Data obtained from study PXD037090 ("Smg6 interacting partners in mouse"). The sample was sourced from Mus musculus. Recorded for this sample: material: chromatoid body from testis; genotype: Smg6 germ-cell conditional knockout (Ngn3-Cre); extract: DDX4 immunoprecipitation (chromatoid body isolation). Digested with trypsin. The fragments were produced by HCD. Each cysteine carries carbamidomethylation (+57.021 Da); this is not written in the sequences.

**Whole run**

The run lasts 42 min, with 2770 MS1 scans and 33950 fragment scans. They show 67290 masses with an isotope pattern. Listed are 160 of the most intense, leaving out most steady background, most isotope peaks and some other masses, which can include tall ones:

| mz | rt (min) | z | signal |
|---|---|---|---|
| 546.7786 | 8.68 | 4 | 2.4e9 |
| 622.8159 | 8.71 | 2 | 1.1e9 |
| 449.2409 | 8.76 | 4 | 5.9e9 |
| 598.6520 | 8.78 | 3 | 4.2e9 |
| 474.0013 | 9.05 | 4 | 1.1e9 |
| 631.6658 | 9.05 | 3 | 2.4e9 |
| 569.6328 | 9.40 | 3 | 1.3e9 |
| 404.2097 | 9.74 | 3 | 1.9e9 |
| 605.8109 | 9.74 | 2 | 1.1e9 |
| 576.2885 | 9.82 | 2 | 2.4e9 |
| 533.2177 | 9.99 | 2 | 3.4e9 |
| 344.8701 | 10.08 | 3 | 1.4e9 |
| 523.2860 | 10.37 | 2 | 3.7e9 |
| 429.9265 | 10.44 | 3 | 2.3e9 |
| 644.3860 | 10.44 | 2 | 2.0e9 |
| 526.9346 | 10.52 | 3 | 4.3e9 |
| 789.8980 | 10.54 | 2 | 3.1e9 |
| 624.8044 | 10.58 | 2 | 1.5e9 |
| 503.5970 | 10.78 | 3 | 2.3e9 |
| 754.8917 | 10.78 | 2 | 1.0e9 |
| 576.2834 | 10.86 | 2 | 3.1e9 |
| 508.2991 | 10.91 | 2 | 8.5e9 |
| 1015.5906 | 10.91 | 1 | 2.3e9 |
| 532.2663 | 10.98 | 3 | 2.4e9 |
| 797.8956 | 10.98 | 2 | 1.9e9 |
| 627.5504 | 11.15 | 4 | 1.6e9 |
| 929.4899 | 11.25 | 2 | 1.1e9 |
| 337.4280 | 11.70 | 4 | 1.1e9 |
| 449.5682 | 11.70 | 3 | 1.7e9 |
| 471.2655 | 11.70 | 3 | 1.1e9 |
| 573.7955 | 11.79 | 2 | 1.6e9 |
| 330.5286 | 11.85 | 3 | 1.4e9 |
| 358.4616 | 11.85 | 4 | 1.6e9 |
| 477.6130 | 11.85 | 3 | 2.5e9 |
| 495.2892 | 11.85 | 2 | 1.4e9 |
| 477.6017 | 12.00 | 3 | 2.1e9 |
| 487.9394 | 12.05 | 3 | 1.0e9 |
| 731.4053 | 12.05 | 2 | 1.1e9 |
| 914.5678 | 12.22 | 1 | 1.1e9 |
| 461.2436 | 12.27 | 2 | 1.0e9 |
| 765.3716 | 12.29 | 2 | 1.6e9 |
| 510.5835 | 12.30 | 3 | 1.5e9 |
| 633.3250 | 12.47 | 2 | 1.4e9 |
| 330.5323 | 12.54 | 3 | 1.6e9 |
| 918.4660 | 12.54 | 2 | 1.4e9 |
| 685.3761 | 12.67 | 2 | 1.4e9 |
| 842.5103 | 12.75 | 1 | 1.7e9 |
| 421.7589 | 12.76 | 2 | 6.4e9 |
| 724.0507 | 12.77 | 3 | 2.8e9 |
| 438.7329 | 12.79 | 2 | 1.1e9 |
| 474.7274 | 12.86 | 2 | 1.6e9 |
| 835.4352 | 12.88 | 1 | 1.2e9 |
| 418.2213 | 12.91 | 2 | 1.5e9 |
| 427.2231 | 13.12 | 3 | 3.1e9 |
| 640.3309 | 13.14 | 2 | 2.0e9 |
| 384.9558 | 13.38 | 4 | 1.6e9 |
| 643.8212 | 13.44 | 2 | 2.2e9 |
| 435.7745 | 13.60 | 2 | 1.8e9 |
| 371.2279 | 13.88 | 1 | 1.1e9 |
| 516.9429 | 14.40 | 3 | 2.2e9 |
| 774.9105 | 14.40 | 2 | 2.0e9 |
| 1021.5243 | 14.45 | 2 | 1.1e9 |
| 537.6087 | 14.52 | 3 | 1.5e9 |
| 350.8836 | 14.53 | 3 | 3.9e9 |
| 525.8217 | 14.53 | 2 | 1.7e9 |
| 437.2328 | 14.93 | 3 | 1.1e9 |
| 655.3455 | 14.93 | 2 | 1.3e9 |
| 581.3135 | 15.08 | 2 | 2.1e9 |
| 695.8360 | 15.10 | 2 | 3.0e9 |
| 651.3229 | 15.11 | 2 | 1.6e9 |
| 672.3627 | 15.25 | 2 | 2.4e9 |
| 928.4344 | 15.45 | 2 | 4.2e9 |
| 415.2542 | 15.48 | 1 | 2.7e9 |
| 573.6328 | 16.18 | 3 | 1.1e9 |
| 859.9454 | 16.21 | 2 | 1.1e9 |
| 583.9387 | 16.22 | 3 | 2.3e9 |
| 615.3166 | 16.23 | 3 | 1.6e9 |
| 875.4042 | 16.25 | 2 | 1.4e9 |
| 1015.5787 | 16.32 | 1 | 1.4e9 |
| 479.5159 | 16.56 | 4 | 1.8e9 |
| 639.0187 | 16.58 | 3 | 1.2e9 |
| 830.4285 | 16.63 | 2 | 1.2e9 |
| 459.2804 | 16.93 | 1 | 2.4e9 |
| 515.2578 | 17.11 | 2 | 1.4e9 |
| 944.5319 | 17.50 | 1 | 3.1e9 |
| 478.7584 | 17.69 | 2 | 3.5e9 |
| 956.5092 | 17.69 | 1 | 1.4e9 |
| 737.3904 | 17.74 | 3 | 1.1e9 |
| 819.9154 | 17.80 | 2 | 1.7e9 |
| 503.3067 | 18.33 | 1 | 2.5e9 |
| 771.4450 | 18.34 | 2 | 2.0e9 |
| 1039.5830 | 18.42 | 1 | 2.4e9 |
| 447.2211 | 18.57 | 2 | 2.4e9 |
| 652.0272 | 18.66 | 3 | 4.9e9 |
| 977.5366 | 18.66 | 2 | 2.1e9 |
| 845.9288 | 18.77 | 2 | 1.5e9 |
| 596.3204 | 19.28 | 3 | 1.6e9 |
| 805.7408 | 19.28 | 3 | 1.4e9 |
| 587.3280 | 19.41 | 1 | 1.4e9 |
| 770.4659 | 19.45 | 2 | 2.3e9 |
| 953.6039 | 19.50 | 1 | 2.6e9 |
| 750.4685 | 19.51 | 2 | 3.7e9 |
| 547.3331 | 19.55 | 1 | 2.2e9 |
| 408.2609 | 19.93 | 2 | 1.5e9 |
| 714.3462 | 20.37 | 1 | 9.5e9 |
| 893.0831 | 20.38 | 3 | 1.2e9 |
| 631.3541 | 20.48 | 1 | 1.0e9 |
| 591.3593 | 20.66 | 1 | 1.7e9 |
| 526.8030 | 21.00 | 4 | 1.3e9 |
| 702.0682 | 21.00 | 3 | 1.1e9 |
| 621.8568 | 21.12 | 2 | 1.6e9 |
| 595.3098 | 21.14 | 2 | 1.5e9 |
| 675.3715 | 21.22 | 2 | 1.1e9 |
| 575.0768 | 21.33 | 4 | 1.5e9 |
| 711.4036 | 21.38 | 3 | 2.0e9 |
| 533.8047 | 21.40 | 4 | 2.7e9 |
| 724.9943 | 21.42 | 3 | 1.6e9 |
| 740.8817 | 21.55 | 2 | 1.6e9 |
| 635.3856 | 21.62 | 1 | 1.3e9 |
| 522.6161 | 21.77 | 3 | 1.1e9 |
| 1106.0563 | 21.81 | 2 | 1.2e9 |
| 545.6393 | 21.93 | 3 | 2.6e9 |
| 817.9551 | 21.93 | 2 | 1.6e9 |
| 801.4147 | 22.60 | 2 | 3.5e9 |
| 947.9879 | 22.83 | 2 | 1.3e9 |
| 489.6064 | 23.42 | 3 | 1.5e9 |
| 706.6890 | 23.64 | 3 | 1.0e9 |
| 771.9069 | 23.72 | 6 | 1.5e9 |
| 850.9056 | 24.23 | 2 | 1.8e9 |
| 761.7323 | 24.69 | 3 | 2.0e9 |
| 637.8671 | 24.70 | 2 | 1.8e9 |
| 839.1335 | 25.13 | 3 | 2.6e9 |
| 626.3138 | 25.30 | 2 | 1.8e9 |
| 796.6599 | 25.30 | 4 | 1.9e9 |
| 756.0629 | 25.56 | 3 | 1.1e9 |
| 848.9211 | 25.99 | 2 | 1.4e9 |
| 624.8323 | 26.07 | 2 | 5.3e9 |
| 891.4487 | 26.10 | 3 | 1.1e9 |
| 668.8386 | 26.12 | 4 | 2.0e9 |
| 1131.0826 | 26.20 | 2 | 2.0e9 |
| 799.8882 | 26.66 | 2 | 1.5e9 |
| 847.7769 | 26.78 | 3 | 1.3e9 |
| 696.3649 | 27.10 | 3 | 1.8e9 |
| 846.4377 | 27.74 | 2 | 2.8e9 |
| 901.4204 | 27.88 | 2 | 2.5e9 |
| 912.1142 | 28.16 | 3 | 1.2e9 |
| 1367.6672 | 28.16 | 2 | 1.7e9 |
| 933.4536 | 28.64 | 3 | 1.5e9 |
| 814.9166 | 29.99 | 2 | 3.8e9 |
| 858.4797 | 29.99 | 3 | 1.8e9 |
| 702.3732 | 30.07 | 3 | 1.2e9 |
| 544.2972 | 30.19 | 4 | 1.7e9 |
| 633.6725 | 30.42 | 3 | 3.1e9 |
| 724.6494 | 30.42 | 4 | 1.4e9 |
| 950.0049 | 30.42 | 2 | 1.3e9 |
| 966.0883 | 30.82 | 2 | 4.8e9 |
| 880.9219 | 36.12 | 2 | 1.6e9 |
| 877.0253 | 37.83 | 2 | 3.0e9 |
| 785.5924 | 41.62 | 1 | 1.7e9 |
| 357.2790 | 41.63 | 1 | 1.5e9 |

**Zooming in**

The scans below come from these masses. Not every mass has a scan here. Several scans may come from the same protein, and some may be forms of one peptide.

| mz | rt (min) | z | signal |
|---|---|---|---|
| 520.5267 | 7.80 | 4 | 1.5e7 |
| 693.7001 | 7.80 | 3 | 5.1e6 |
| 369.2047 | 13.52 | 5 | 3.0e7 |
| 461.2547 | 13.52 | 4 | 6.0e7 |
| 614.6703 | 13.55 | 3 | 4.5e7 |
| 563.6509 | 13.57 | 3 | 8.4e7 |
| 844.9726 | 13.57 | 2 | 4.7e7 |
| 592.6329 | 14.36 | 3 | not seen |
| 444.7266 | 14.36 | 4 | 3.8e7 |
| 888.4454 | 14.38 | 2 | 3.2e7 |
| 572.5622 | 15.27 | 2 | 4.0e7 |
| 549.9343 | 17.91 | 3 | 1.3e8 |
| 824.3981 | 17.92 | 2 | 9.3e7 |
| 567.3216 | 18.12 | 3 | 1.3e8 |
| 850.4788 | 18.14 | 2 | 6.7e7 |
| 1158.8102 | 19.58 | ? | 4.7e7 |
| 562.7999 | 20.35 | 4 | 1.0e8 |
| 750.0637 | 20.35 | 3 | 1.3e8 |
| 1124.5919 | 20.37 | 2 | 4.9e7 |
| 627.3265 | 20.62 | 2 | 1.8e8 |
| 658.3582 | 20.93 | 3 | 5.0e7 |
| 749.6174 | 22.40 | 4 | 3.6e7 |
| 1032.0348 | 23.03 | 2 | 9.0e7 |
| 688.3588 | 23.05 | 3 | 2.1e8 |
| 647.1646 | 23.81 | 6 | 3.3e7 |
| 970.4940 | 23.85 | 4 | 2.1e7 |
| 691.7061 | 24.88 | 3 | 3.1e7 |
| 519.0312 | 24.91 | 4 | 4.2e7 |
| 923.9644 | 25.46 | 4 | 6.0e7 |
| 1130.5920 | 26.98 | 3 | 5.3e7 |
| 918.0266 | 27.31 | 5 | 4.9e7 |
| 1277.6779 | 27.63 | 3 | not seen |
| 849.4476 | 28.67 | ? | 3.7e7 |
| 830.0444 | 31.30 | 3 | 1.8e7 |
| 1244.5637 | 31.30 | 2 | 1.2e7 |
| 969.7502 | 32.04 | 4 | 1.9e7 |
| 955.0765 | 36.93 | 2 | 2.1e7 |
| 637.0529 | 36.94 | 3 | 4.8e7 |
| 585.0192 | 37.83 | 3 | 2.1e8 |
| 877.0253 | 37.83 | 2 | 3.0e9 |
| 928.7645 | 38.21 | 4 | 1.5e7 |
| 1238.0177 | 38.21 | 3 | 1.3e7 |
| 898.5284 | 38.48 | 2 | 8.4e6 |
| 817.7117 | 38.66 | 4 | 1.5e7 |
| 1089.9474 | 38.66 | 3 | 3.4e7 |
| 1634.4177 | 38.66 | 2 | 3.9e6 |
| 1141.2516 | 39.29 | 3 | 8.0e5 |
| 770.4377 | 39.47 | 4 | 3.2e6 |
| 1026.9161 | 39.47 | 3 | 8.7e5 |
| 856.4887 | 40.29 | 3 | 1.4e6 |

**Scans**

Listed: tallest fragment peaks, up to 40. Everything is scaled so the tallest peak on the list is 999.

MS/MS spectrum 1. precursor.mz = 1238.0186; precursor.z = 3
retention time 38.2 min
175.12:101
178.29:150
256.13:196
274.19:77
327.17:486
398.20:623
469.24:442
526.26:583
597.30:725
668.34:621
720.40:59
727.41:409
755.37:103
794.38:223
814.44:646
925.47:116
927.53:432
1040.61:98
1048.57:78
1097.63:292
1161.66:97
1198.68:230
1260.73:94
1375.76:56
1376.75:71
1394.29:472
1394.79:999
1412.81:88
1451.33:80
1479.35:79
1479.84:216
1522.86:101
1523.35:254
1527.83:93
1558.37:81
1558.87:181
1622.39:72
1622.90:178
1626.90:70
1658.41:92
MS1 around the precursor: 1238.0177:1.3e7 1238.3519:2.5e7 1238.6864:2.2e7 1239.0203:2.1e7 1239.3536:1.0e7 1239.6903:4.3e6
Assigned peaks:
175.12  y1
274.19  y2
727.41  y6
814.44  y7
927.53  y8
1040.61  y9
1097.63  y10
1198.68  y11
1412.81  y13
1527.83  y14
1626.90  y15
1394.29  y27^2
1479.35  y29^2
1522.86  y30^2
1558.37  y31^2
1622.39  y33^2
256.13  b3
327.17  b4
398.20  b5
469.24  b6
526.26  b7
597.30  b8
668.34  b9
755.37  b10
925.47  b12
794.38  b11-H2O
1394.79  y27^2+i
1479.84  y29^2+i
1523.35  y30^2+i
1558.87  y31^2+i
1622.90  y33^2+i
Candidates, best first: {"[Acetyl]-AAAAAAGAASGLPGPVAQGLKEALVDTLTGILSPVQEVR": "almost certain"}

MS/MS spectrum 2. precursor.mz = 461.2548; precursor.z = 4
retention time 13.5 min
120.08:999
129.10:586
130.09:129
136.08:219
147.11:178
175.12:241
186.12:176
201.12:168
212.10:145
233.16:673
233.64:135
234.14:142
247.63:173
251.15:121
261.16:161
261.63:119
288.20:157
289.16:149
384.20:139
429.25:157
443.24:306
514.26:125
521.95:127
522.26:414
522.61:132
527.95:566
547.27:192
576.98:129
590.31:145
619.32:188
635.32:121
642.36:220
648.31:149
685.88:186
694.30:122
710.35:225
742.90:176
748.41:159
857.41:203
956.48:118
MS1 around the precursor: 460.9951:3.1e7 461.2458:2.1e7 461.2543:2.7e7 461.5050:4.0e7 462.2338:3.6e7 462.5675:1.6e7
Assigned peaks:
147.11  y1
514.26  y4
642.36  y5
685.88  y11^2
742.90  y12^2
527.95  y13^3
576.98  y14^3
261.16  b2
129.10  y1-H2O
130.09  y1-NH3
233.16  a2
120.08  imm(F)
Candidates, best first: {"IFPNKNLEMIKEHTK": "almost certain"}

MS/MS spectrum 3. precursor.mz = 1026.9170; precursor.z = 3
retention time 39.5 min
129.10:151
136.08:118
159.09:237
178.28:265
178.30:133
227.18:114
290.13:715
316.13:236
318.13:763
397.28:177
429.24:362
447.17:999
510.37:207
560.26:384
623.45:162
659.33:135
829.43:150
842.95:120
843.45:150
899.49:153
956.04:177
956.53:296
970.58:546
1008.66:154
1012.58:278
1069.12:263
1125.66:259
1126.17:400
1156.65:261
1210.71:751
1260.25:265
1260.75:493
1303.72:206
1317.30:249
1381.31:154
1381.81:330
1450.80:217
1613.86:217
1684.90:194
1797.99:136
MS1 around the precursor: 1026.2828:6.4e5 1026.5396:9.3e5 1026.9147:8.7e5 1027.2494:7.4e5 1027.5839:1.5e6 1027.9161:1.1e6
Assigned peaks:
429.24  y4
970.58  y9
1156.65  y10
1303.72  y11
1450.80  y12
1613.86  y13
1684.90  y14
842.95  y14^2
1797.99  y15
899.49  y15^2
956.04  y16^2
1012.58  y17^2
1069.12  y18^2
1125.66  y19^2
1210.71  y21^2
1260.25  y22^2
1381.31  y24^2
318.13  b2
447.17  b3
560.26  b4
659.33  b5
829.43  b7
129.10  y1-H2O
290.13  a2
227.18  int LL
316.13  int WE
397.28  int GLLL
136.08  imm(Y)
159.09  imm(W)
843.45  y14^2+i
956.53  y16^2+i
1126.17  y19^2+i
1260.75  y22^2+i
1381.81  y24^2+i
Candidates, best first: {"MWELVGLLLLILAYFFWPKSKTPNAK": "almost certain"}

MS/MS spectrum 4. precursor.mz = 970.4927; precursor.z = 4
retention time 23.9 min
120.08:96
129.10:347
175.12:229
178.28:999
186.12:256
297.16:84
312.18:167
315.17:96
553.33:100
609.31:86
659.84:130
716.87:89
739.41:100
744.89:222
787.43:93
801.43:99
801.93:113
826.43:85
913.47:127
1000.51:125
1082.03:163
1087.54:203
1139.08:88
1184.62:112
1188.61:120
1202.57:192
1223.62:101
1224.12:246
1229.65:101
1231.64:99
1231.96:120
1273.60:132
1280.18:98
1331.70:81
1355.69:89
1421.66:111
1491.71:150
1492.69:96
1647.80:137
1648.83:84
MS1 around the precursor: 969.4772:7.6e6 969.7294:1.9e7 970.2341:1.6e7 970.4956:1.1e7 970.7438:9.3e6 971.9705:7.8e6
Assigned peaks:
175.12  y1
312.18  y2
553.33  y4
739.41  y5
826.43  y6
913.47  y7
1000.51  y8
1087.54  y9
1202.57  y10
1273.60  y11
1491.71  y13
1647.80  y15
1082.03  y20^2
1223.62  y23^2
1280.18  y24^2
186.12  b2
315.17  b3
609.31  b11^2
659.84  b12^2
744.89  b14^2
801.43  b15^2
297.16  b3-H2O
1184.62  b23-H2O^2
120.08  imm(F)
801.93  b15^2+i
1224.12  y23^2+i
Candidates, best first: {"GKEFSGRPQMVTLGLLSDQGKGVAFADSSSSWQLHR with an M+2 precursor": "almost certain"}

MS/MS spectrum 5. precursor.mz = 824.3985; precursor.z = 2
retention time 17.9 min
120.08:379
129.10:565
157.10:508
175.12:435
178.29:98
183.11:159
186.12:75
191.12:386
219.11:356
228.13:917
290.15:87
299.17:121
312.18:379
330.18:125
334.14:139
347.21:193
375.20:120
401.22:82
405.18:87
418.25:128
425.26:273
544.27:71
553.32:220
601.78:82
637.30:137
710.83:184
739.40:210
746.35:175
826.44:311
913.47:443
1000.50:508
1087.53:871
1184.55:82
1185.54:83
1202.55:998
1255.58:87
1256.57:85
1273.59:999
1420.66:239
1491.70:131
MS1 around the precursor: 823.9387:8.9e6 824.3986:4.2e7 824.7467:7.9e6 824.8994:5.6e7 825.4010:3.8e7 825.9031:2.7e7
Assigned peaks:
175.12  y1
312.18  y2
425.26  y3
553.32  y4
739.40  y5
913.47  y7
1000.50  y8
1087.53  y9
544.27  y9^2
1202.55  y10
601.78  y10^2
1273.59  y11
637.30  y11^2
1420.66  y12
710.83  y12^2
1491.70  y13
746.35  y13^2
157.10  b2
228.13  b3
375.20  b4
1184.55  y10-H2O
1255.58  y11-H2O
1256.57  y11-NH3
129.10  a2
347.21  a4
191.12  int AF-CO
219.11  int AF
290.15  int AFA
334.14  int FAD
405.18  int AFAD
120.08  imm(F)
1185.54  y10-H2O+i
Candidates, best first: {"GVAFADSSSSWQLHR": "almost certain"}

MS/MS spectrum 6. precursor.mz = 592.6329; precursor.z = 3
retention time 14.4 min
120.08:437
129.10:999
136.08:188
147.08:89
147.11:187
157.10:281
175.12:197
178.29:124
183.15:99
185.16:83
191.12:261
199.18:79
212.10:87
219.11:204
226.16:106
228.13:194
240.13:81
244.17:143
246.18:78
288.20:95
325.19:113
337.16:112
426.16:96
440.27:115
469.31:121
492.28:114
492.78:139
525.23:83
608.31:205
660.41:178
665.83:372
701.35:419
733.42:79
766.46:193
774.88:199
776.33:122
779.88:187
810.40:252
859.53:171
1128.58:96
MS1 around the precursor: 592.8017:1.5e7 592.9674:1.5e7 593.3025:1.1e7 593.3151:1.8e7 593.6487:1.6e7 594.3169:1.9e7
Compared with scan 5, the neutral mass is about 128.09 Da heavier. Recurring here: that scan's b2 and b3. Moved by the same mass, divided by the ion's charge: scan 5's y2 to 440.27 (y3 here), y8 to 1128.58 (y9 here), y9^2 to 608.31 (y10^2 here), y10^2 to 665.83 (y11^2 here), y11^2 to 701.35 (y12^2 here).
Assigned peaks:
147.11  y1
440.27  y3
1128.58  y9
608.31  y10^2
665.83  y11^2
701.35  y12^2
774.88  y13^2
810.40  y14^2
157.10  b2
228.13  b3
129.10  a2
191.12  int AF-CO
219.11  int AF
120.08  imm(F)
Candidates, best first: {"GVAFADSSSSWQLHRK": "almost certain"}

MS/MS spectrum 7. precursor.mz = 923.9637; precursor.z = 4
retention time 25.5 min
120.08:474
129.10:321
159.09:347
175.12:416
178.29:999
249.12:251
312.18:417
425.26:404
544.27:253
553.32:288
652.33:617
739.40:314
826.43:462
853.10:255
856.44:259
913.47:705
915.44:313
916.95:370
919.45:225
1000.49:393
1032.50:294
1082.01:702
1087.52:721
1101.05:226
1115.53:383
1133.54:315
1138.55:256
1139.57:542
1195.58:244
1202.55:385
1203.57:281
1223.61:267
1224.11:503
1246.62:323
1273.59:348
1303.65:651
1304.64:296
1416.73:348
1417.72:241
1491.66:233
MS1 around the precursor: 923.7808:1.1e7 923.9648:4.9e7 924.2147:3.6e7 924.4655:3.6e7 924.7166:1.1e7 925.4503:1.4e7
Assigned peaks:
175.12  y1
312.18  y2
425.26  y3
553.32  y4
739.40  y5
826.43  y6
913.47  y7
1000.49  y8
1087.52  y9
544.27  y9^2
1202.55  y10
1273.59  y11
916.95  y17^2
1082.01  y20^2
1138.55  y21^2
1223.61  y23^2
1032.50  b9
1133.54  b10
1246.62  b11
1303.65  b12
652.33  b12^2
1416.73  b13
1115.53  b10-H2O
249.12  a2
919.45  prec-NH3^4
120.08  imm(F)
159.09  imm(W)
1224.11  y23^2+i
Candidates, best first: {"EFSGRPQMVTLGLLSDQGKGVAFADSSSSWQLHR with an M+1 precursor": "almost certain"}

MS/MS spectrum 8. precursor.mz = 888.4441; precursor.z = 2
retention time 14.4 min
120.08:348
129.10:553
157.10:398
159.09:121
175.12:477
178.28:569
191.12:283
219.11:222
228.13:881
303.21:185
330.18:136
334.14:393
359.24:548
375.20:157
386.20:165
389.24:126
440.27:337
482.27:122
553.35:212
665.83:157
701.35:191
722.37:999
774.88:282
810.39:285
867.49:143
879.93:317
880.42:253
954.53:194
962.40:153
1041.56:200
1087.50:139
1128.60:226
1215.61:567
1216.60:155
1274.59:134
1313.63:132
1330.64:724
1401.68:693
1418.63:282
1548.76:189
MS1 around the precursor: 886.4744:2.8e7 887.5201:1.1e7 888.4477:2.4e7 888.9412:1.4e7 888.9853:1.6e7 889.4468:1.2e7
The same neutral mass as scan 6, in a different charge state and at about the same time. Recurring here: scan 6's b2, b3, y3, y9, y11^2, y12^2, y13^2 and y14^2.
Assigned peaks:
303.21  y2
440.27  y3
553.35  y4
867.49  y6
954.53  y7
1041.56  y8
1128.60  y9
1215.61  y10
1330.64  y11
665.83  y11^2
1401.68  y12
701.35  y12^2
1548.76  y13
774.88  y13^2
810.39  y14^2
157.10  b2
228.13  b3
375.20  b4
1313.63  y11-NH3
129.10  a2
879.93  prec-NH3^2
191.12  int AF-CO
219.11  int AF
334.14  int FAD
120.08  imm(F)
159.09  imm(W)
Candidates, best first: {"GVAFADSSSSWQLHRK": "almost certain"}

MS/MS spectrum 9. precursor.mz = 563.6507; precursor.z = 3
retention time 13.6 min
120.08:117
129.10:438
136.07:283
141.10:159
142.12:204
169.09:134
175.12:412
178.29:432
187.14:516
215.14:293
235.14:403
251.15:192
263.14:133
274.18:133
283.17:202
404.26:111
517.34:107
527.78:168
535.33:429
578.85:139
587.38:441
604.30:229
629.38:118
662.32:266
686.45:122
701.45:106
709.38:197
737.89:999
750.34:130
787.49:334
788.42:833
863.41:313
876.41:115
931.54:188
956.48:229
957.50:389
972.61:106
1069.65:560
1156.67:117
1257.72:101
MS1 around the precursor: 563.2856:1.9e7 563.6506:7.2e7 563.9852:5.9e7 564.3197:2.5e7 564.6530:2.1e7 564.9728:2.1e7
Assigned peaks:
175.12  y1
274.18  y2
587.38  y5
686.45  y6
787.49  y7
972.61  y9
1069.65  y10
535.33  y10^2
578.85  y11^2
1257.72  y12
629.38  y12^2
709.38  y13^2
737.89  y14^2
788.42  y15^2
215.14  b2
187.14  a2
283.17  int PGK
Candidates, best first: {"ITGCTSPGKTVTIVVR": "almost certain"}

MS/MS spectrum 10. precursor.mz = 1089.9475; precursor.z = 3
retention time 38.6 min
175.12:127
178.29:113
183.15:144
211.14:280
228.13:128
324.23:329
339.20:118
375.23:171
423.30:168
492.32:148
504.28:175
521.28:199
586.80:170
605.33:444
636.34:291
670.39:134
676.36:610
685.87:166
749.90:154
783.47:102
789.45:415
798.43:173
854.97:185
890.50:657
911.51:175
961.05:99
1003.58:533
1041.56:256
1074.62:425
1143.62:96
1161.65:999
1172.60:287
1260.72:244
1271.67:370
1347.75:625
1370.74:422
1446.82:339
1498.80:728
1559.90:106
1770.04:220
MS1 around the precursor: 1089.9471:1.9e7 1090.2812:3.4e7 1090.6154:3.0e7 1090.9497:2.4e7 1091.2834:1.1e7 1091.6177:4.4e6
Assigned peaks:
175.12  y1
375.23  y3
504.28  y4
605.33  y5
676.36  y6
789.45  y7
890.50  y8
1003.58  y9
1074.62  y10
1161.65  y11
1260.72  y12
1347.75  y13
1446.82  y14
1559.90  y15
1770.04  y17
670.39  b7
783.47  b8
1041.56  b10
521.28  b10^2
1172.60  b11
586.80  b11^2
1271.67  b12
636.34  b12^2
1370.74  b13
685.87  b13^2
1498.80  b14
749.90  b14^2
798.43  b15^2
854.97  b16^2
911.51  b17^2
961.05  b18^2
339.20  b4-NH3
183.15  int PL-CO
211.14  int PL
228.13  int NI
324.23  int PLL
423.30  int PLLV
Candidates, best first: {"KGGISNILEEMVVQPLLVSVSALTLATETVR": "almost certain"}

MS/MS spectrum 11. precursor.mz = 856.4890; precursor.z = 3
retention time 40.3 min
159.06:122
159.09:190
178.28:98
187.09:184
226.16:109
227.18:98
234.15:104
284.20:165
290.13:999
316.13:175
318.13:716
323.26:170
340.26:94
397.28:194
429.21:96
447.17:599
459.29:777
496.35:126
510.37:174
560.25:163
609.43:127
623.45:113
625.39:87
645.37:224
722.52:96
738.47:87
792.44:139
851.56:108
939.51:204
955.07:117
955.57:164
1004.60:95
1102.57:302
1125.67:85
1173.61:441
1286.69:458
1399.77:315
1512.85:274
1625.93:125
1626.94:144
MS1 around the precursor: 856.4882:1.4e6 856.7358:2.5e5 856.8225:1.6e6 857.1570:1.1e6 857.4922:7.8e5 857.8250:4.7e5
Against scan 3, this peptide measures about 511.28 Da lighter. Shared peaks include scan 3's b2, b3 and b4. Moved by the same mass: that scan's y9 to 459.29 (y4 here), y10 to 645.37 (y5 here), y11 to 792.44 (y6 here), y12 to 939.51 (y7 here), y13 to 1102.57 (y8 here).
Assigned peaks:
234.15  y2
459.29  y4
645.37  y5
792.44  y6
939.51  y7
1102.57  y8
1173.61  y9
1286.69  y10
1399.77  y11
1512.85  y12
1625.93  y13
955.07  y16^2
1004.60  y17^2
1125.67  y19^2
318.13  b2
447.17  b3
560.25  b4
290.13  a2
226.16  int PK
227.18  int LL
284.20  int GLL
316.13  int WE
340.26  int LLL
397.28  int GLLL
429.21  int WEL
159.09  imm(W)
955.57  y16^2+i
1626.94  y13+i
Candidates, best first: {"MWELVGLLLLILAYFFWPKSK": "almost certain"}

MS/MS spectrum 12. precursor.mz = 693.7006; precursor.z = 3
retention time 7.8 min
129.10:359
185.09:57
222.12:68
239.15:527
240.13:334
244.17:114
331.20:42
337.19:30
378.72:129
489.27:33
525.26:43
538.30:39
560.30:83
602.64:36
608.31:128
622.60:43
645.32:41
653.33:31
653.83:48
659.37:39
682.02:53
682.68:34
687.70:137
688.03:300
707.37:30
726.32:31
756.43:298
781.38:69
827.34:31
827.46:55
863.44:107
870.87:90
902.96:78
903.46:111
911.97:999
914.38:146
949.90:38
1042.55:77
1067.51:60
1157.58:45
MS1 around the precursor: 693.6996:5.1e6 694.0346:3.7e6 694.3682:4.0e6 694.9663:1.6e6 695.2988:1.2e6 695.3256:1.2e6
Assigned peaks:
244.17  y2
331.20  y3
489.27  y5
560.30  y6
659.37  y7
756.43  y8
378.72  y8^2
827.46  y9
1042.55  y12
1157.58  y13
707.37  y15^2
863.44  y18^2
911.97  y19^2
608.31  y19^3
538.30  b5
129.10  y1-H2O
902.96  y19-H2O^2
903.46  y19-NH3^2
239.15  b2-H2O
240.13  b2-NH3
337.19  b3-NH3
653.33  b13-H2O^2
653.83  b13-NH3^2
687.70  prec-H2O^3
688.03  prec-NH3^3
185.09  int PS
Candidates, best first: {"QKPPSQKQDGGTAPVAASSPK": "almost certain"}

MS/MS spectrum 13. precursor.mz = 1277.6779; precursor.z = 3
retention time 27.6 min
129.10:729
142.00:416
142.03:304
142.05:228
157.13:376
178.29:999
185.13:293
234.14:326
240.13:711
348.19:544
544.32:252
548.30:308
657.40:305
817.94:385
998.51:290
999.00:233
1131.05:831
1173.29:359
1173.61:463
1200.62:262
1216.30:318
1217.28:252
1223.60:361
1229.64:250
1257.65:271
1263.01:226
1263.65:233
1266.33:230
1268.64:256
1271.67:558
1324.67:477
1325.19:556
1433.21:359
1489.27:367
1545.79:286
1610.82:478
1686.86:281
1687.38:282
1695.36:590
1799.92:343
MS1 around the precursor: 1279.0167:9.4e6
Assigned peaks:
234.14  y2
348.19  y3
548.30  y5
817.94  y15^2
1324.67  y24^2
1489.27  y27^2
1545.79  y28^2
1695.36  y31^2
1173.29  y32^3
1216.30  y33^3
185.13  b2
129.10  y1-H2O
1686.86  y31-NH3^2
157.13  a2
1271.67  prec-H2O^3
Candidates, best first: {"ALEKGLEILTDMSRPVQLSDRETLLNSATTSLNSK": "highly likely"}

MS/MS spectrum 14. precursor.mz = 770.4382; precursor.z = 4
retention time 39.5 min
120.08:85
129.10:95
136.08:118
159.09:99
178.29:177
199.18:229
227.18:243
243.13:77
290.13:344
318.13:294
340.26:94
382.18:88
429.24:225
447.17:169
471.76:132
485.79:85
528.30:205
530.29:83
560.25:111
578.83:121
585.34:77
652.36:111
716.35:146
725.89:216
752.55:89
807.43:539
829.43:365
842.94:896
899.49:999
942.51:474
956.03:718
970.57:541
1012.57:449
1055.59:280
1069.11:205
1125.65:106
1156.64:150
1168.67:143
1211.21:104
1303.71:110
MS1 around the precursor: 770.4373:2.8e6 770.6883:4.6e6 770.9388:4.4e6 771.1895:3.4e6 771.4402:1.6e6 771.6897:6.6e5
Same neutral mass as scan 3, in a different charge state and at about the same time. Shared peaks include scan 3's y10, y11, y14^2, y15^2, y16^2, y17^2, y18^2 and y19^2.
Assigned peaks:
429.24  y4
530.29  y5
970.57  y9
485.79  y9^2
1156.64  y10
578.83  y10^2
1303.71  y11
652.36  y11^2
725.89  y12^2
807.43  y13^2
842.94  y14^2
899.49  y15^2
956.03  y16^2
1012.57  y17^2
1069.11  y18^2
1125.65  y19^2
318.13  b2
447.17  b3
560.25  b4
716.35  b6
829.43  b7
942.51  b8
1055.59  b9
1168.67  b10
129.10  y1-H2O
290.13  a2
199.18  int LL-CO
227.18  int LL
243.13  int EL
340.26  int LLL
382.18  int AYF
120.08  imm(F)
136.08  imm(Y)
159.09  imm(W)
Candidates, best first: {"MWELVGLLLLILAYFFWPKSKTPNAK": "almost certain"}

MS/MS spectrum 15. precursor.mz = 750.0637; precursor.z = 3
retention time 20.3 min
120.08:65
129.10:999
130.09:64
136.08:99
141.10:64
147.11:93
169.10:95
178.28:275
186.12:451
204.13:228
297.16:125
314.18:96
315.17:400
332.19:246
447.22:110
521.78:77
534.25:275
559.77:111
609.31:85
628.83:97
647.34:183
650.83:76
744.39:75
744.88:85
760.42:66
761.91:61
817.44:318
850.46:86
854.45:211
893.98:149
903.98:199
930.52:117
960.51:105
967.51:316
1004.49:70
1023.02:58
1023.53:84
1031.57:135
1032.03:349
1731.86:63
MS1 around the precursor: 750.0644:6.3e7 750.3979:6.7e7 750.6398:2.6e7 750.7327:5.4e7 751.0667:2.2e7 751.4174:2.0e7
Assigned peaks:
147.11  y1
204.13  y2
332.19  y3
447.22  y4
534.25  y5
647.34  y6
760.42  y7
817.44  y8
930.52  y9
1031.57  y10
850.46  y16^2
893.98  y17^2
967.51  y18^2
1032.03  y19^2
186.12  b2
315.17  b3
559.77  b10^2
609.31  b11^2
744.88  b14^2
1023.02  b19^2
129.10  y1-H2O
130.09  y1-NH3
314.18  y3-H2O
1023.53  y19-NH3^2
169.10  b2-NH3
297.16  b3-H2O
120.08  imm(F)
Candidates, best first: {"GKEFSGRPQMVTLGLLSDQGK": "almost certain"}

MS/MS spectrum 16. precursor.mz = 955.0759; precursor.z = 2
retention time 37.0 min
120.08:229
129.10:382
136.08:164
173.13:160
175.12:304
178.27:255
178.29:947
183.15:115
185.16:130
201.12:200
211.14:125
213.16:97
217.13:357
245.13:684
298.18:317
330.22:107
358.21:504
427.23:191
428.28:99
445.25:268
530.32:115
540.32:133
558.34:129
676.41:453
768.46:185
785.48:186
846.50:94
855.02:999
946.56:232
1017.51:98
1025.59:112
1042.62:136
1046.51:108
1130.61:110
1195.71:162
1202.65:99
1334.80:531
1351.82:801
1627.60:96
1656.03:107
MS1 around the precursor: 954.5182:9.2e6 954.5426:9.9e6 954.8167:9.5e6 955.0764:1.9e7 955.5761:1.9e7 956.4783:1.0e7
Assigned peaks:
175.12  y1
428.28  y3
785.48  y6
1042.62  y9
1351.82  y12
676.41  y12^2
855.02  y15^2
201.12  b2
298.18  b3
445.25  b4
1025.59  y9-NH3
1334.80  y12-NH3
846.50  y15-NH3^2
427.23  b4-H2O
540.32  b5-H2O
173.13  a2
946.56  prec-NH3^2
183.15  int LP-CO
185.16  int LV-CO
211.14  int LP
213.16  int LV
217.13  int PF-CO
245.13  int PF
358.21  int LPF
120.08  imm(F)
Candidates, best first: {"SLPFLPLVGSLPFLPRR": "almost certain"}

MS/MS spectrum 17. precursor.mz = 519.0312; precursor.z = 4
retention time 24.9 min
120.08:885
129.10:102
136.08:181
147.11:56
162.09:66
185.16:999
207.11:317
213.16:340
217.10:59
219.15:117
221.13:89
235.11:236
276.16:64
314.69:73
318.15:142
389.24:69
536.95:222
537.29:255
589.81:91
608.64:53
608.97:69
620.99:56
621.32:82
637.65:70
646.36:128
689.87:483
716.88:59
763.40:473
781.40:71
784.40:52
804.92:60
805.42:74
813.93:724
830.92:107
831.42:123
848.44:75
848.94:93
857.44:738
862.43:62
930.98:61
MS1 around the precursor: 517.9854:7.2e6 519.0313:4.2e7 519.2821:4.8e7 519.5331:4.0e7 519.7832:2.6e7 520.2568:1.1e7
Assigned peaks:
147.11  y1
276.16  y2
389.24  y3
589.81  y9^2
646.36  y10^2
689.87  y11^2
763.40  y12^2
813.93  y13^2
857.44  y14^2
930.98  y15^2
620.99  y15^3
213.16  b2
129.10  y1-H2O
314.69  y5-NH3^2
804.92  y13-H2O^2
848.44  y14-H2O^2
848.94  y14-NH3^2
185.16  a2
207.11  int FS-CO
217.10  int FS-H2O
235.11  int FS
120.08  imm(F)
621.32  y15^3+i
805.42  y13-H2O^2+i
Candidates, best first: {"LVFSTFSLFRDDQKLEK": "almost certain"}

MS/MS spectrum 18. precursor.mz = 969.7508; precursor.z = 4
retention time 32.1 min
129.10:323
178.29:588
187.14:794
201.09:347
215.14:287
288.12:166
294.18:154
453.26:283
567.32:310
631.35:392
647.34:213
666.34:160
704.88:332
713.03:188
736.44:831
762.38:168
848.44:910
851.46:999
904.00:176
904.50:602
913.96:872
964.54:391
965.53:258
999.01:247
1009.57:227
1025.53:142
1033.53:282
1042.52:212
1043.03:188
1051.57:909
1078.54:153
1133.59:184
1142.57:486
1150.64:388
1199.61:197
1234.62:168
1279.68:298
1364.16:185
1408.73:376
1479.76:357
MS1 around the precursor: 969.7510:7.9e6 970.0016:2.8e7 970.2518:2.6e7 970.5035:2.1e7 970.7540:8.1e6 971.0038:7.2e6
Assigned peaks:
294.18  y2
736.44  y7
851.46  y8
964.54  y9
1051.57  y10
1150.64  y11
1279.68  y12
1408.73  y13
1479.76  y14
1025.53  y20^2
215.14  b2
453.26  b9^2
567.32  b11^2
631.35  b12^2
704.88  b13^2
848.44  b16^2
913.96  b17^2
647.34  b18^3
999.01  b19^2
666.34  b19^3
1042.52  b20^2
1142.57  b22^2
1234.62  b24^2
129.10  y1-H2O
1033.53  b20-H2O^2
187.14  a2
201.09  int AE
288.12  int TAD
Candidates, best first: {"TIGTKPVAHIDQFTADMLGSAELAEEVSLN[Deamidated]GSGKLFK": "almost certain"}

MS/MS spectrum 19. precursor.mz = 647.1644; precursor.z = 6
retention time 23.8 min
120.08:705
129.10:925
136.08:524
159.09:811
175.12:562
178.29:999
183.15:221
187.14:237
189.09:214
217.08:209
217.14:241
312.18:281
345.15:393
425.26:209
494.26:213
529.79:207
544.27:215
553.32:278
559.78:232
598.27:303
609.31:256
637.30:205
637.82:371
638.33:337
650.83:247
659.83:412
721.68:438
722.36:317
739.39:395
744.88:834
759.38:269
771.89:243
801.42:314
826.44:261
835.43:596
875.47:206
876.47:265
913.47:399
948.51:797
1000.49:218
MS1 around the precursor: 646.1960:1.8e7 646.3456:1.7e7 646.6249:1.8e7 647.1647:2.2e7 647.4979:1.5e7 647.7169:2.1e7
Assigned peaks:
175.12  y1
312.18  y2
425.26  y3
553.32  y4
739.39  y5
826.44  y6
913.47  y7
1000.49  y8
544.27  y9^2
637.30  y11^2
721.68  y20^3
759.38  y21^3
494.26  b9^2
559.78  b10^2
609.31  b11^2
659.83  b12^2
744.88  b14^2
801.42  b15^2
650.83  b12-H2O^2
120.08  imm(F)
159.09  imm(W)
Candidates, best first: {"GKEFSGRPQMVTLGLLSDQGKGVAFADSSSSWQLHR with an M+1 precursor": "highly likely"}

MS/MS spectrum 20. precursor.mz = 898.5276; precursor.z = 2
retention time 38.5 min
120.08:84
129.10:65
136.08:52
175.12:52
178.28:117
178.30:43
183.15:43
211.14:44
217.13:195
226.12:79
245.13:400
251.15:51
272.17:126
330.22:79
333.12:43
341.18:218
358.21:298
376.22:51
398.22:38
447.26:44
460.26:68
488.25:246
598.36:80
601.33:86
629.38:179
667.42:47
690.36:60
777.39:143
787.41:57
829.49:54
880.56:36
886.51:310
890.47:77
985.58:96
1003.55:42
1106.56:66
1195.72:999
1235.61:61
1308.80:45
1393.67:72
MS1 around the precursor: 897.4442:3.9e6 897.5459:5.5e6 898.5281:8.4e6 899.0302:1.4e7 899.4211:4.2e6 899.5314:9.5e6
Assigned peaks:
175.12  y1
272.17  y2
629.38  y5
829.49  y7
886.51  y8
985.58  y9
1195.72  y11
598.36  y11^2
1308.80  y12
341.18  b3
488.25  b4
601.33  b5
226.12  b2-H2O
460.26  a4
183.15  int LP-CO
211.14  int LP
217.13  int PF-CO
245.13  int PF
358.21  int LPF
667.42  int PFLPLV
120.08  imm(F)
Candidates, best first: {"[Carbamyl]-SLPFLPLVGSLPFLPR": "highly likely"}

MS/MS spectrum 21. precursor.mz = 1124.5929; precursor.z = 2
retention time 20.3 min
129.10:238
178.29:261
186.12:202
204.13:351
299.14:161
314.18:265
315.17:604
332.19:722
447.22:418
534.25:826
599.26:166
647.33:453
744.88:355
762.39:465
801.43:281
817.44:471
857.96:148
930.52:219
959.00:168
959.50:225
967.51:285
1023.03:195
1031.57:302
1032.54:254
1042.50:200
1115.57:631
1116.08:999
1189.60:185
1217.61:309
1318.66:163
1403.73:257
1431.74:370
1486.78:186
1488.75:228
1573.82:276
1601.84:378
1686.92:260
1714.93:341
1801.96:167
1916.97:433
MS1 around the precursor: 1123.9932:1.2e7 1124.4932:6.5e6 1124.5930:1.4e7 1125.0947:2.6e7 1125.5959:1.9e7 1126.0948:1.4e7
The same neutral mass as scan 15, at another charge and at about the same time. The peaks in common include scan 15's y3, y4, y5, y6, y8, y9, y10 and y18^2.
Assigned peaks:
204.13  y2
332.19  y3
447.22  y4
534.25  y5
647.33  y6
817.44  y8
930.52  y9
1031.57  y10
1486.78  y14
967.51  y18^2
186.12  b2
315.17  b3
762.39  b7
1217.61  b11
1318.66  b12
1431.74  b13
1488.75  b14
744.88  b14^2
1601.84  b15
801.43  b15^2
1714.93  b16
857.96  b16^2
1801.96  b17
1916.97  b18
959.00  b18^2
1023.03  b19^2
129.10  y1-H2O
314.18  y3-H2O
1189.60  a11
1686.92  a16
1115.57  prec-H2O^2
1116.08  prec-NH3^2
959.50  b18^2+i
Candidates, best first: {"GKEFSGRPQMVTLGLLSDQGK": "almost certain"}

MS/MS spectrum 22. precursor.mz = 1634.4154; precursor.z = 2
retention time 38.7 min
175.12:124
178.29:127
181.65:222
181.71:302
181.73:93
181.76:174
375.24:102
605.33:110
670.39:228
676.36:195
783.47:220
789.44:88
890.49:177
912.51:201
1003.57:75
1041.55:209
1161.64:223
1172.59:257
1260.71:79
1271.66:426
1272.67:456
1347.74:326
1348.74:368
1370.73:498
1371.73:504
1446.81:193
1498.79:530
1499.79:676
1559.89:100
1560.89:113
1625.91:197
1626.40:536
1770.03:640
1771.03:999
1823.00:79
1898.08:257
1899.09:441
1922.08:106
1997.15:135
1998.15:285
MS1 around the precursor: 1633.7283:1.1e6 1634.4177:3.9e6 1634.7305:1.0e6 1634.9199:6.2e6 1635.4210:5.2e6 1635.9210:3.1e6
The same neutral mass as scan 10, in a different charge state and at about the same time. The peaks in common include scan 10's y8, y9, y11, y12, y13, y14, y15 and y17.
Assigned peaks:
175.12  y1
375.24  y3
605.33  y5
676.36  y6
789.44  y7
890.49  y8
1003.57  y9
1161.64  y11
1260.71  y12
1347.74  y13
1446.81  y14
1559.89  y15
1770.03  y17
1898.08  y18
1997.15  y19
670.39  b7
783.47  b8
912.51  b9
1041.55  b10
1172.59  b11
1271.66  b12
1370.73  b13
1498.79  b14
1625.91  prec-NH3^2
1272.67  b12+i
1348.74  y13+i
1371.73  b13+i
1499.79  b14+i
1560.89  y15+i
1626.40  prec-NH3^2+i
1771.03  y17+i
1899.09  y18+i
1998.15  y19+i
Candidates, best first: {"KGGISNILEEMVVQPLLVSVSALTLATETVR": "almost certain"}

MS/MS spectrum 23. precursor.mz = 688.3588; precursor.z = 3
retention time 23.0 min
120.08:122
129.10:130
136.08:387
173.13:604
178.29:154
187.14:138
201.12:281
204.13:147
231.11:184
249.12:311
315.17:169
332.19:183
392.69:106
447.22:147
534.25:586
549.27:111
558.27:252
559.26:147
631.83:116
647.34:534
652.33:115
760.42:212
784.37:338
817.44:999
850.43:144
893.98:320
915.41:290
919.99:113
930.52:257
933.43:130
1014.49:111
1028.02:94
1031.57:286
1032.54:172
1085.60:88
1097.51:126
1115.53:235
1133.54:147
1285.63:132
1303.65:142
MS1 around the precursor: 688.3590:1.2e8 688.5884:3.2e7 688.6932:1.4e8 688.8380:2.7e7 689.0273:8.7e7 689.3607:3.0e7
Relative to scan 15, this peptide measures about 185.11 Da lighter. The peaks in common include scan 15's y4, y5, y6, y7, y8, y9, y10 and y17^2. Moved by the same mass, divided by the ion's charge: scan 15's b14^2 to 652.33 (b12^2 here).
Assigned peaks:
204.13  y2
332.19  y3
447.22  y4
534.25  y5
647.34  y6
760.42  y7
817.44  y8
930.52  y9
1031.57  y10
893.98  y17^2
933.43  b8
1133.54  b10
1303.65  b12
652.33  b12^2
129.10  y1-H2O
315.17  y3-NH3
559.26  b5-H2O
784.37  b7-H2O
392.69  b7-H2O^2
915.41  b8-H2O
1014.49  b9-H2O
1115.53  b10-H2O
558.27  b10-H2O^2
1285.63  b12-H2O
249.12  a2
173.13  int VT-CO
201.12  int VT
120.08  imm(F)
Candidates, best first: {"EFSGRPQMVTLGLLSDQGK": "almost certain"}

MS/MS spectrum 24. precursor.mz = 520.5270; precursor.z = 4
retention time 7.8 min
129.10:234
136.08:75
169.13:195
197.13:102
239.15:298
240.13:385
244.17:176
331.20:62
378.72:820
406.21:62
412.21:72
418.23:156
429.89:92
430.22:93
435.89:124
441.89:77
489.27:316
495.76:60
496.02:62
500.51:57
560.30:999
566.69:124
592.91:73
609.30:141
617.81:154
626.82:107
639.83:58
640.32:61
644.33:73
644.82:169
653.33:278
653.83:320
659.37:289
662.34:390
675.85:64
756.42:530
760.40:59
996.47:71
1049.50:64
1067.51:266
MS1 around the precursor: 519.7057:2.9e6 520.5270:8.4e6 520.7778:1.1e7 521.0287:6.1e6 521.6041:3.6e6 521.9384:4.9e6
The same neutral mass as scan 12, in a different charge state and at about the same time. Recurring here: scan 12's y2, y3, y5, y6, y7, y8 and y8^2.
Assigned peaks:
244.17  y2
331.20  y3
418.23  y4
489.27  y5
560.30  y6
659.37  y7
756.42  y8
378.72  y8^2
626.82  b12^2
662.34  b13^2
441.89  b13^3
760.40  b15^2
129.10  y1-H2O
239.15  b2-H2O
240.13  b2-NH3
617.81  b12-H2O^2
653.33  b13-H2O^2
653.83  b13-NH3^2
169.13  int PV-CO
197.13  int PV
Candidates, best first: {"QKPPSQKQDGGTAPVAASSPK": "highly likely"}

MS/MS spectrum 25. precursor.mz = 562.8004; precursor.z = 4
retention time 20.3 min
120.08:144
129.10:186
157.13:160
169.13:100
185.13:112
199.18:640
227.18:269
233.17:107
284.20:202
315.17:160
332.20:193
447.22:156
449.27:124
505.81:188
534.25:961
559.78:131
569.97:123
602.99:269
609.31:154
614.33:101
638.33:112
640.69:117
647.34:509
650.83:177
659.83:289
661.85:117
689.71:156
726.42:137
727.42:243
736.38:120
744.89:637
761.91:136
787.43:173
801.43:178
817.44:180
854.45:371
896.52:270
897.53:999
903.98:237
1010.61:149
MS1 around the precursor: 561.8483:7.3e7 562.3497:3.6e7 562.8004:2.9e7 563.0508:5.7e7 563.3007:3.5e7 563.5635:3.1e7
The same neutral mass as scan 21, in a different charge state and at about the same time. The peaks in common include that scan's b3, b14^2, b15^2, y3, y4, y5, y6 and y8.
Assigned peaks:
332.20  y3
447.22  y4
534.25  y5
647.34  y6
817.44  y8
315.17  b3
559.78  b10^2
609.31  b11^2
659.83  b12^2
744.89  b14^2
801.43  b15^2
129.10  y1-H2O
650.83  b12-H2O^2
199.18  int LL-CO
227.18  int LL
284.20  int LGL
120.08  imm(F)
Candidates, best first: {"GKEFSGRPQMVTLGLLSDQGK": "almost certain"}

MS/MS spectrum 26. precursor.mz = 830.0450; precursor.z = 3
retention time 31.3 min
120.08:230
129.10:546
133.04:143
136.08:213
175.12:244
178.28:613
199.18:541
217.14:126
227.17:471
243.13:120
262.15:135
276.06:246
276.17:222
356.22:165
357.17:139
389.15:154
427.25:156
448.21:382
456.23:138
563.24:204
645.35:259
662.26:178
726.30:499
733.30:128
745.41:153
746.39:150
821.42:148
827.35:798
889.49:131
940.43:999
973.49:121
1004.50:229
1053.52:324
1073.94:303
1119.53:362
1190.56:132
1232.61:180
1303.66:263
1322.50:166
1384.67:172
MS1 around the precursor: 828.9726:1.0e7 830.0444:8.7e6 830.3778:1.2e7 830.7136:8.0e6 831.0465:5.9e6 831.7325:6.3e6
Assigned peaks:
175.12  y1
262.15  y2
448.21  y4
563.24  y5
726.30  y6
827.35  y7
940.43  y8
1053.52  y9
662.26  b5
733.30  b6
1322.50  b11
217.14  a2
199.18  int LI-CO
227.17  int LI
276.06  int CD
389.15  int LCD
133.04  imm(C(cam))
136.08  imm(Y)
Candidates, best first: {"MICQEANSLCDLILTYDGESR": "almost certain"}

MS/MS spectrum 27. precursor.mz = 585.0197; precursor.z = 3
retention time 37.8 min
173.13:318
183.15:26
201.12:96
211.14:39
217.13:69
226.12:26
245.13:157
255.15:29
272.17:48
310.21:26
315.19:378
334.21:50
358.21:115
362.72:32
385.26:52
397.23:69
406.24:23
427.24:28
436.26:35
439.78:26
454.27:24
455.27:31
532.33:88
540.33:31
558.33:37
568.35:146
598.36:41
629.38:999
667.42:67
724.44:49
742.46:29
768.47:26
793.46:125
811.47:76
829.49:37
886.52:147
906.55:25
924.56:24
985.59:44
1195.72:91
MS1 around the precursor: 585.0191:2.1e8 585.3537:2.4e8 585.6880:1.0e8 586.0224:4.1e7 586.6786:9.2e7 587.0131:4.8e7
Against scan 20, this peptide measures about 43.00 Da lighter. The peaks in common include that scan's y2, y5, y7, y8, y9, y11 and y11^2. Moved by the same mass: that scan's b5 to 558.33.
Assigned peaks:
272.17  y2
385.26  y3
532.33  y4
629.38  y5
315.19  y5^2
742.46  y6
829.49  y7
886.52  y8
985.59  y9
1195.72  y11
598.36  y11^2
201.12  b2
558.33  b5
768.47  b7
924.56  b9
255.15  y2-NH3
427.24  b4-H2O
906.55  b9-H2O
173.13  a2
183.15  int LP-CO
211.14  int LP
217.13  int PF-CO
245.13  int PF
310.21  int PLV
358.21  int LPF
455.27  int PFLP
568.35  int PFLPL
667.42  int PFLPLV
Candidates, best first: {"SLPFLPLVGSLPFLPR": "almost certain"}

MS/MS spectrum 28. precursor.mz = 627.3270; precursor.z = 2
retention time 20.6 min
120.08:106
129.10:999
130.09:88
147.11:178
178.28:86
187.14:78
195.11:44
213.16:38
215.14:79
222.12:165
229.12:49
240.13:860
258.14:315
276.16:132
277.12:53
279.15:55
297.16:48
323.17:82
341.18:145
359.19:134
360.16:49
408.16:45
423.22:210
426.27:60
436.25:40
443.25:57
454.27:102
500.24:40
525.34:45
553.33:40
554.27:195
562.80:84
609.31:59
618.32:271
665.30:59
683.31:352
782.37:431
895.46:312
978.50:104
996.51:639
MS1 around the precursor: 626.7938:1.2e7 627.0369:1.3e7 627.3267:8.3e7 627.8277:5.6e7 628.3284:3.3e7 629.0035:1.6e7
Assigned peaks:
147.11  y1
276.16  y2
423.22  y3
554.27  y4
683.31  y5
782.37  y6
895.46  y7
996.51  y8
562.80  y9^2
258.14  b2
359.19  b3
978.50  b8
129.10  y1-H2O
130.09  y1-NH3
665.30  y5-H2O
240.13  b2-H2O
341.18  b3-H2O
454.27  b4-H2O
553.33  b5-H2O
618.32  prec-H2O^2
187.14  int TL-CO
213.16  int LV
215.14  int TL
229.12  int VE
277.12  int FE
360.16  int VEM
408.16  int EMF
443.25  int TLVE
120.08  imm(F)
Candidates, best first: {"EKTLVEMFEK": "almost certain"}

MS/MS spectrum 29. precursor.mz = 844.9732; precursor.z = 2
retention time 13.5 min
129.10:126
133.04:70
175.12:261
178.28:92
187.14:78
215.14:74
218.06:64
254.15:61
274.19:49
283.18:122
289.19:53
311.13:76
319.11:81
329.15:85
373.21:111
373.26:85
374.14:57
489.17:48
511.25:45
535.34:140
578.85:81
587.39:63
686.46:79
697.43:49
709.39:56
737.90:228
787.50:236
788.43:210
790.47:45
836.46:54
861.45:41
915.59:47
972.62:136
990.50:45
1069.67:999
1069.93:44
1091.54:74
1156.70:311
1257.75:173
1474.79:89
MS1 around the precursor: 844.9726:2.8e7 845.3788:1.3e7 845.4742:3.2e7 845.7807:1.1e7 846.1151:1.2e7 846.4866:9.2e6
The same neutral mass as scan 9, at another charge and at about the same time. Recurring here: that scan's y7, y9, y10, y10^2, y11^2, y13^2, y14^2 and y15^2.
Assigned peaks:
175.12  y1
274.19  y2
373.26  y3
587.39  y5
686.46  y6
787.50  y7
915.59  y8
972.62  y9
1069.67  y10
535.34  y10^2
1156.70  y11
578.85  y11^2
1257.75  y12
709.39  y13^2
1474.79  y14
737.90  y14^2
788.43  y15^2
215.14  b2
254.15  b3-H2O
187.14  a2
836.46  prec-NH3^2
218.06  int GC
283.18  int PGK
319.11  int TGC
133.04  imm(C(cam))
Candidates, best first: {"ITGCTSPGKTVTIVVR": "almost certain"}

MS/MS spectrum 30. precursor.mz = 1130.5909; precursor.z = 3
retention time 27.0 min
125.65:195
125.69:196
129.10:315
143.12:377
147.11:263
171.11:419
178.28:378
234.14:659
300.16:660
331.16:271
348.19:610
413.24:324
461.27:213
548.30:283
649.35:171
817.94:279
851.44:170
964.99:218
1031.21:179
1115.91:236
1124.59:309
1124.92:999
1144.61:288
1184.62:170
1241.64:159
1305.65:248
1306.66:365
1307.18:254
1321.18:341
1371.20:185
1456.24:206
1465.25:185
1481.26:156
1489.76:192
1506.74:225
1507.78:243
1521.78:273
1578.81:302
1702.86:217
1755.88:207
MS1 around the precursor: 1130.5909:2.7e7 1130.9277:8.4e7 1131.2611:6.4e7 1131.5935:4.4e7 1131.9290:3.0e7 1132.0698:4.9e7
Against scan 13, this peptide measures about 441.26 Da lighter. The peaks in common include scan 13's y2, y3, y5 and y15^2.
Assigned peaks:
147.11  y1
234.14  y2
348.19  y3
461.27  y4
548.30  y5
649.35  y6
817.94  y15^2
171.11  b2
300.16  b3
413.24  b4
1755.88  b16
1184.62  b21^2
1241.64  b22^2
1371.20  b25^2
1465.25  b27^2
1521.78  b28^2
1578.81  b29^2
129.10  y1-H2O
331.16  y3-NH3
1456.24  b27-H2O^2
143.12  a2
1124.59  prec-H2O^3
1124.92  prec-NH3^3
Candidates, best first: {"GLEILTDMSRPVQLSDRETLLNSATTSLNSK": "highly likely"}

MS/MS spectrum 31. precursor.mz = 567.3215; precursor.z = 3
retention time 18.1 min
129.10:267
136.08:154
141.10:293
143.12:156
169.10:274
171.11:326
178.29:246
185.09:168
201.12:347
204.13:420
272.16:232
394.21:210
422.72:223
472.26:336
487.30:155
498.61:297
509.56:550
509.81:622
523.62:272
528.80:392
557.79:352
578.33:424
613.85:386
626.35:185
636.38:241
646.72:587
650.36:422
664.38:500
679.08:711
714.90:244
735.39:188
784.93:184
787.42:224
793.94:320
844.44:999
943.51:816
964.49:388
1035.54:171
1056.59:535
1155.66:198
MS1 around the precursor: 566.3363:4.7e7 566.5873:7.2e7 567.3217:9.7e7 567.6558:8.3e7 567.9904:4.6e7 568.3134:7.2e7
Assigned peaks:
487.30  y4
650.36  y5
787.42  y6
394.21  y6^2
844.44  y7
422.72  y7^2
943.51  y8
472.26  y8^2
1056.59  y9
528.80  y9^2
1155.66  y10
578.33  y10^2
613.85  y11^2
664.38  y12^2
714.90  y13^2
793.94  y15^2
171.11  b2
272.16  b3
784.93  y15-H2O^2
626.35  b7-H2O
143.12  a2
136.08  imm(Y)
Candidates, best first: {"LGTTTAVIVGHYQLAR": "almost certain"}

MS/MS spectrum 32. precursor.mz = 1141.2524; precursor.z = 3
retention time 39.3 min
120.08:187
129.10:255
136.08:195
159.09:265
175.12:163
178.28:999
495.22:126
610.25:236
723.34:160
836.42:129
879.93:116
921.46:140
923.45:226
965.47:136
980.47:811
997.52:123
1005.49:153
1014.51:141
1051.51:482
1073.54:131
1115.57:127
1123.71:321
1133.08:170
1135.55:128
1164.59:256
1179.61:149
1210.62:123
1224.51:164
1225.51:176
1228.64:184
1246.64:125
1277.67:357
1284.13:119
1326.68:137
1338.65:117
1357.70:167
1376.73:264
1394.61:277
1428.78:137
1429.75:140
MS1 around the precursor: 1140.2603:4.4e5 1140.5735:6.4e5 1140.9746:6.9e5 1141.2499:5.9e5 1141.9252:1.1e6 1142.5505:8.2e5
Assigned peaks:
495.22  y4
610.25  y5
723.34  y6
836.42  y7
923.45  y8
980.47  y9
1051.51  y10
1164.59  y11
1277.67  y12
1376.73  y13
997.52  y20^2
1115.57  b10
1228.64  b11
1357.70  b12
879.93  b17^2
129.10  y1-H2O
921.46  b18-H2O^2
965.47  b19-NH3^2
1014.51  b20-H2O^2
Candidates, best first: {"MLVELSKAQDIEAGDGTTSVVIIAGSLLDSCTK": "highly likely"}

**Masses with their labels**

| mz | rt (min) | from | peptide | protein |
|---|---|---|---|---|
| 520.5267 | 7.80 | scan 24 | QKPPSQKQDGGTAPVAASSPK | Rbm15 |
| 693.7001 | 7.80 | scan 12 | QKPPSQKQDGGTAPVAASSPK | Rbm15 |
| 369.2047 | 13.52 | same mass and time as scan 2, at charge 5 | IFPNKNLEMIKEHTK | Cyp17a1 |
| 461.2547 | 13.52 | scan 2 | IFPNKNLEMIKEHTK | Cyp17a1 |
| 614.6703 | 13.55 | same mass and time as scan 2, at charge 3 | IFPNKNLEMIKEHTK | Cyp17a1 |
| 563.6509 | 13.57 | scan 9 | ITGCTSPGKTVTIVVR | Cct4 |
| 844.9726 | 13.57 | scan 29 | ITGCTSPGKTVTIVVR | Cct4 |
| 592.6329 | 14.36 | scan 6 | GVAFADSSSSWQLHRK | Cyp17a1 |
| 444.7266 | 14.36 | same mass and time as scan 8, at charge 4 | GVAFADSSSSWQLHRK | Cyp17a1 |
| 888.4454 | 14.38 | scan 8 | GVAFADSSSSWQLHRK | Cyp17a1 |
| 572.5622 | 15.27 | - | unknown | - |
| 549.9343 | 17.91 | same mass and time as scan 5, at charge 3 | GVAFADSSSSWQLHR | Cyp17a1 |
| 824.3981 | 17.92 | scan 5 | GVAFADSSSSWQLHR | Cyp17a1 |
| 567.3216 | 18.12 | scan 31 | LGTTTAVIVGHYQLAR | Cyp17a1 |
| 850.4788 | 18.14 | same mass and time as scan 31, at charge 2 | LGTTTAVIVGHYQLAR | Cyp17a1 |
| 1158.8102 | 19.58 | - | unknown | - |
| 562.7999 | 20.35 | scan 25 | GKEFSGRPQMVTLGLLSDQGK | Cyp17a1 |
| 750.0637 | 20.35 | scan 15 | GKEFSGRPQMVTLGLLSDQGK | Cyp17a1 |
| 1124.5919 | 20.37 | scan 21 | GKEFSGRPQMVTLGLLSDQGK | Cyp17a1 |
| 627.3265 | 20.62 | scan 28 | EKTLVEMFEK | Cyp17a1 |
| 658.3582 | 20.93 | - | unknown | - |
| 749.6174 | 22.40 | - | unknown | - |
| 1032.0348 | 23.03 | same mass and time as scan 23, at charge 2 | EFSGRPQMVTLGLLSDQGK | Cyp17a1 |
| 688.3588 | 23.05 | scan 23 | EFSGRPQMVTLGLLSDQGK | Cyp17a1 |
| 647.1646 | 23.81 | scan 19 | GKEFSGRPQMVTLGLLSDQGKGVAFADSSSSWQLHR with an M+1 precursor | Cyp17a1 |
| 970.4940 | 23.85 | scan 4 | GKEFSGRPQMVTLGLLSDQGKGVAFADSSSSWQLHR with an M+2 precursor | Cyp17a1 |
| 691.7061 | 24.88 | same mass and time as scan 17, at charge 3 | LVFSTFSLFRDDQKLEK | Cyp17a1 |
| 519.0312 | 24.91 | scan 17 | LVFSTFSLFRDDQKLEK | Cyp17a1 |
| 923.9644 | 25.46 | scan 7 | EFSGRPQMVTLGLLSDQGKGVAFADSSSSWQLHR with an M+1 precursor | Cyp17a1 |
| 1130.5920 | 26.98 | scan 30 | GLEILTDMSRPVQLSDRETLLNSATTSLNSK | Cct4 |
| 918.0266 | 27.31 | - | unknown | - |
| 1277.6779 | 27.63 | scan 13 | ALEKGLEILTDMSRPVQLSDRETLLNSATTSLNSK | Cct4 |
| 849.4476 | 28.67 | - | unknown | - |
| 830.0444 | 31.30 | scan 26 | MICQEANSLCDLILTYDGESR | Cyp17a1 |
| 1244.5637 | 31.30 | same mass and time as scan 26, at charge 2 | MICQEANSLCDLILTYDGESR | Cyp17a1 |
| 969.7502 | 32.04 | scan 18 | TIGTKPVAHIDQFTADMLGSAELAEEVSLN[Deamidated]GSGKLFK | Cct4 |
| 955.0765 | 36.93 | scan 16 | SLPFLPLVGSLPFLPRR | Cyp17a1 |
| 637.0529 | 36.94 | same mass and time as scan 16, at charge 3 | SLPFLPLVGSLPFLPRR | Cyp17a1 |
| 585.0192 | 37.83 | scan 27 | SLPFLPLVGSLPFLPR | Cyp17a1 |
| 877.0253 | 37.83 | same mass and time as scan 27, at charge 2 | SLPFLPLVGSLPFLPR | Cyp17a1 |
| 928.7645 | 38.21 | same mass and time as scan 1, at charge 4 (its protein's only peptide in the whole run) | [Acetyl]-AAAAAAGAASGLPGPVAQGLKEALVDTLTGILSPVQEVR | Ipo9 (rests on one peptide) |
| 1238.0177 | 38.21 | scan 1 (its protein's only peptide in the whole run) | [Acetyl]-AAAAAAGAASGLPGPVAQGLKEALVDTLTGILSPVQEVR | Ipo9 (rests on one peptide) |
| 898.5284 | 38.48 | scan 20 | [Carbamyl]-SLPFLPLVGSLPFLPR | Cyp17a1 |
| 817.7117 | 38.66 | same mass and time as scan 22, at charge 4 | KGGISNILEEMVVQPLLVSVSALTLATETVR | Cct4 |
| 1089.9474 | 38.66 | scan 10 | KGGISNILEEMVVQPLLVSVSALTLATETVR | Cct4 |
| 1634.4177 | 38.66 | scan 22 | KGGISNILEEMVVQPLLVSVSALTLATETVR | Cct4 |
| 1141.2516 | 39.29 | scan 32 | MLVELSKAQDIEAGDGTTSVVIIAGSLLDSCTK | Cct4 |
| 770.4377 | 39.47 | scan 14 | MWELVGLLLLILAYFFWPKSKTPNAK | Cyp17a1 |
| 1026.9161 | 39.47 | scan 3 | MWELVGLLLLILAYFFWPKSKTPNAK | Cyp17a1 |
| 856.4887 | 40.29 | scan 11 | MWELVGLLLLILAYFFWPKSK | Cyp17a1 |

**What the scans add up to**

- Scans 2, 3, 4, 5, 6, 7, 8, 11, 14, 15, 16, 17, 19, 20, 21, 23, 25, 26, 27, 28 and 31: 15 peptides of Steroid 17-alpha-hydroxylase/17,20 lyase (Cyp17a1, P27786). These scans cover residues 1-26, 30-46, 68-83, 90-164, 222-236 and 239-248 of its 507 residues.
- Scans 9, 10, 13, 18, 22, 29, 30 and 32: 6 peptides of T-complex protein 1 subunit delta (Cct4, P80315). These scans cover residues 90-122, 140-174, 339-391 and 497-527 of its 539 residues.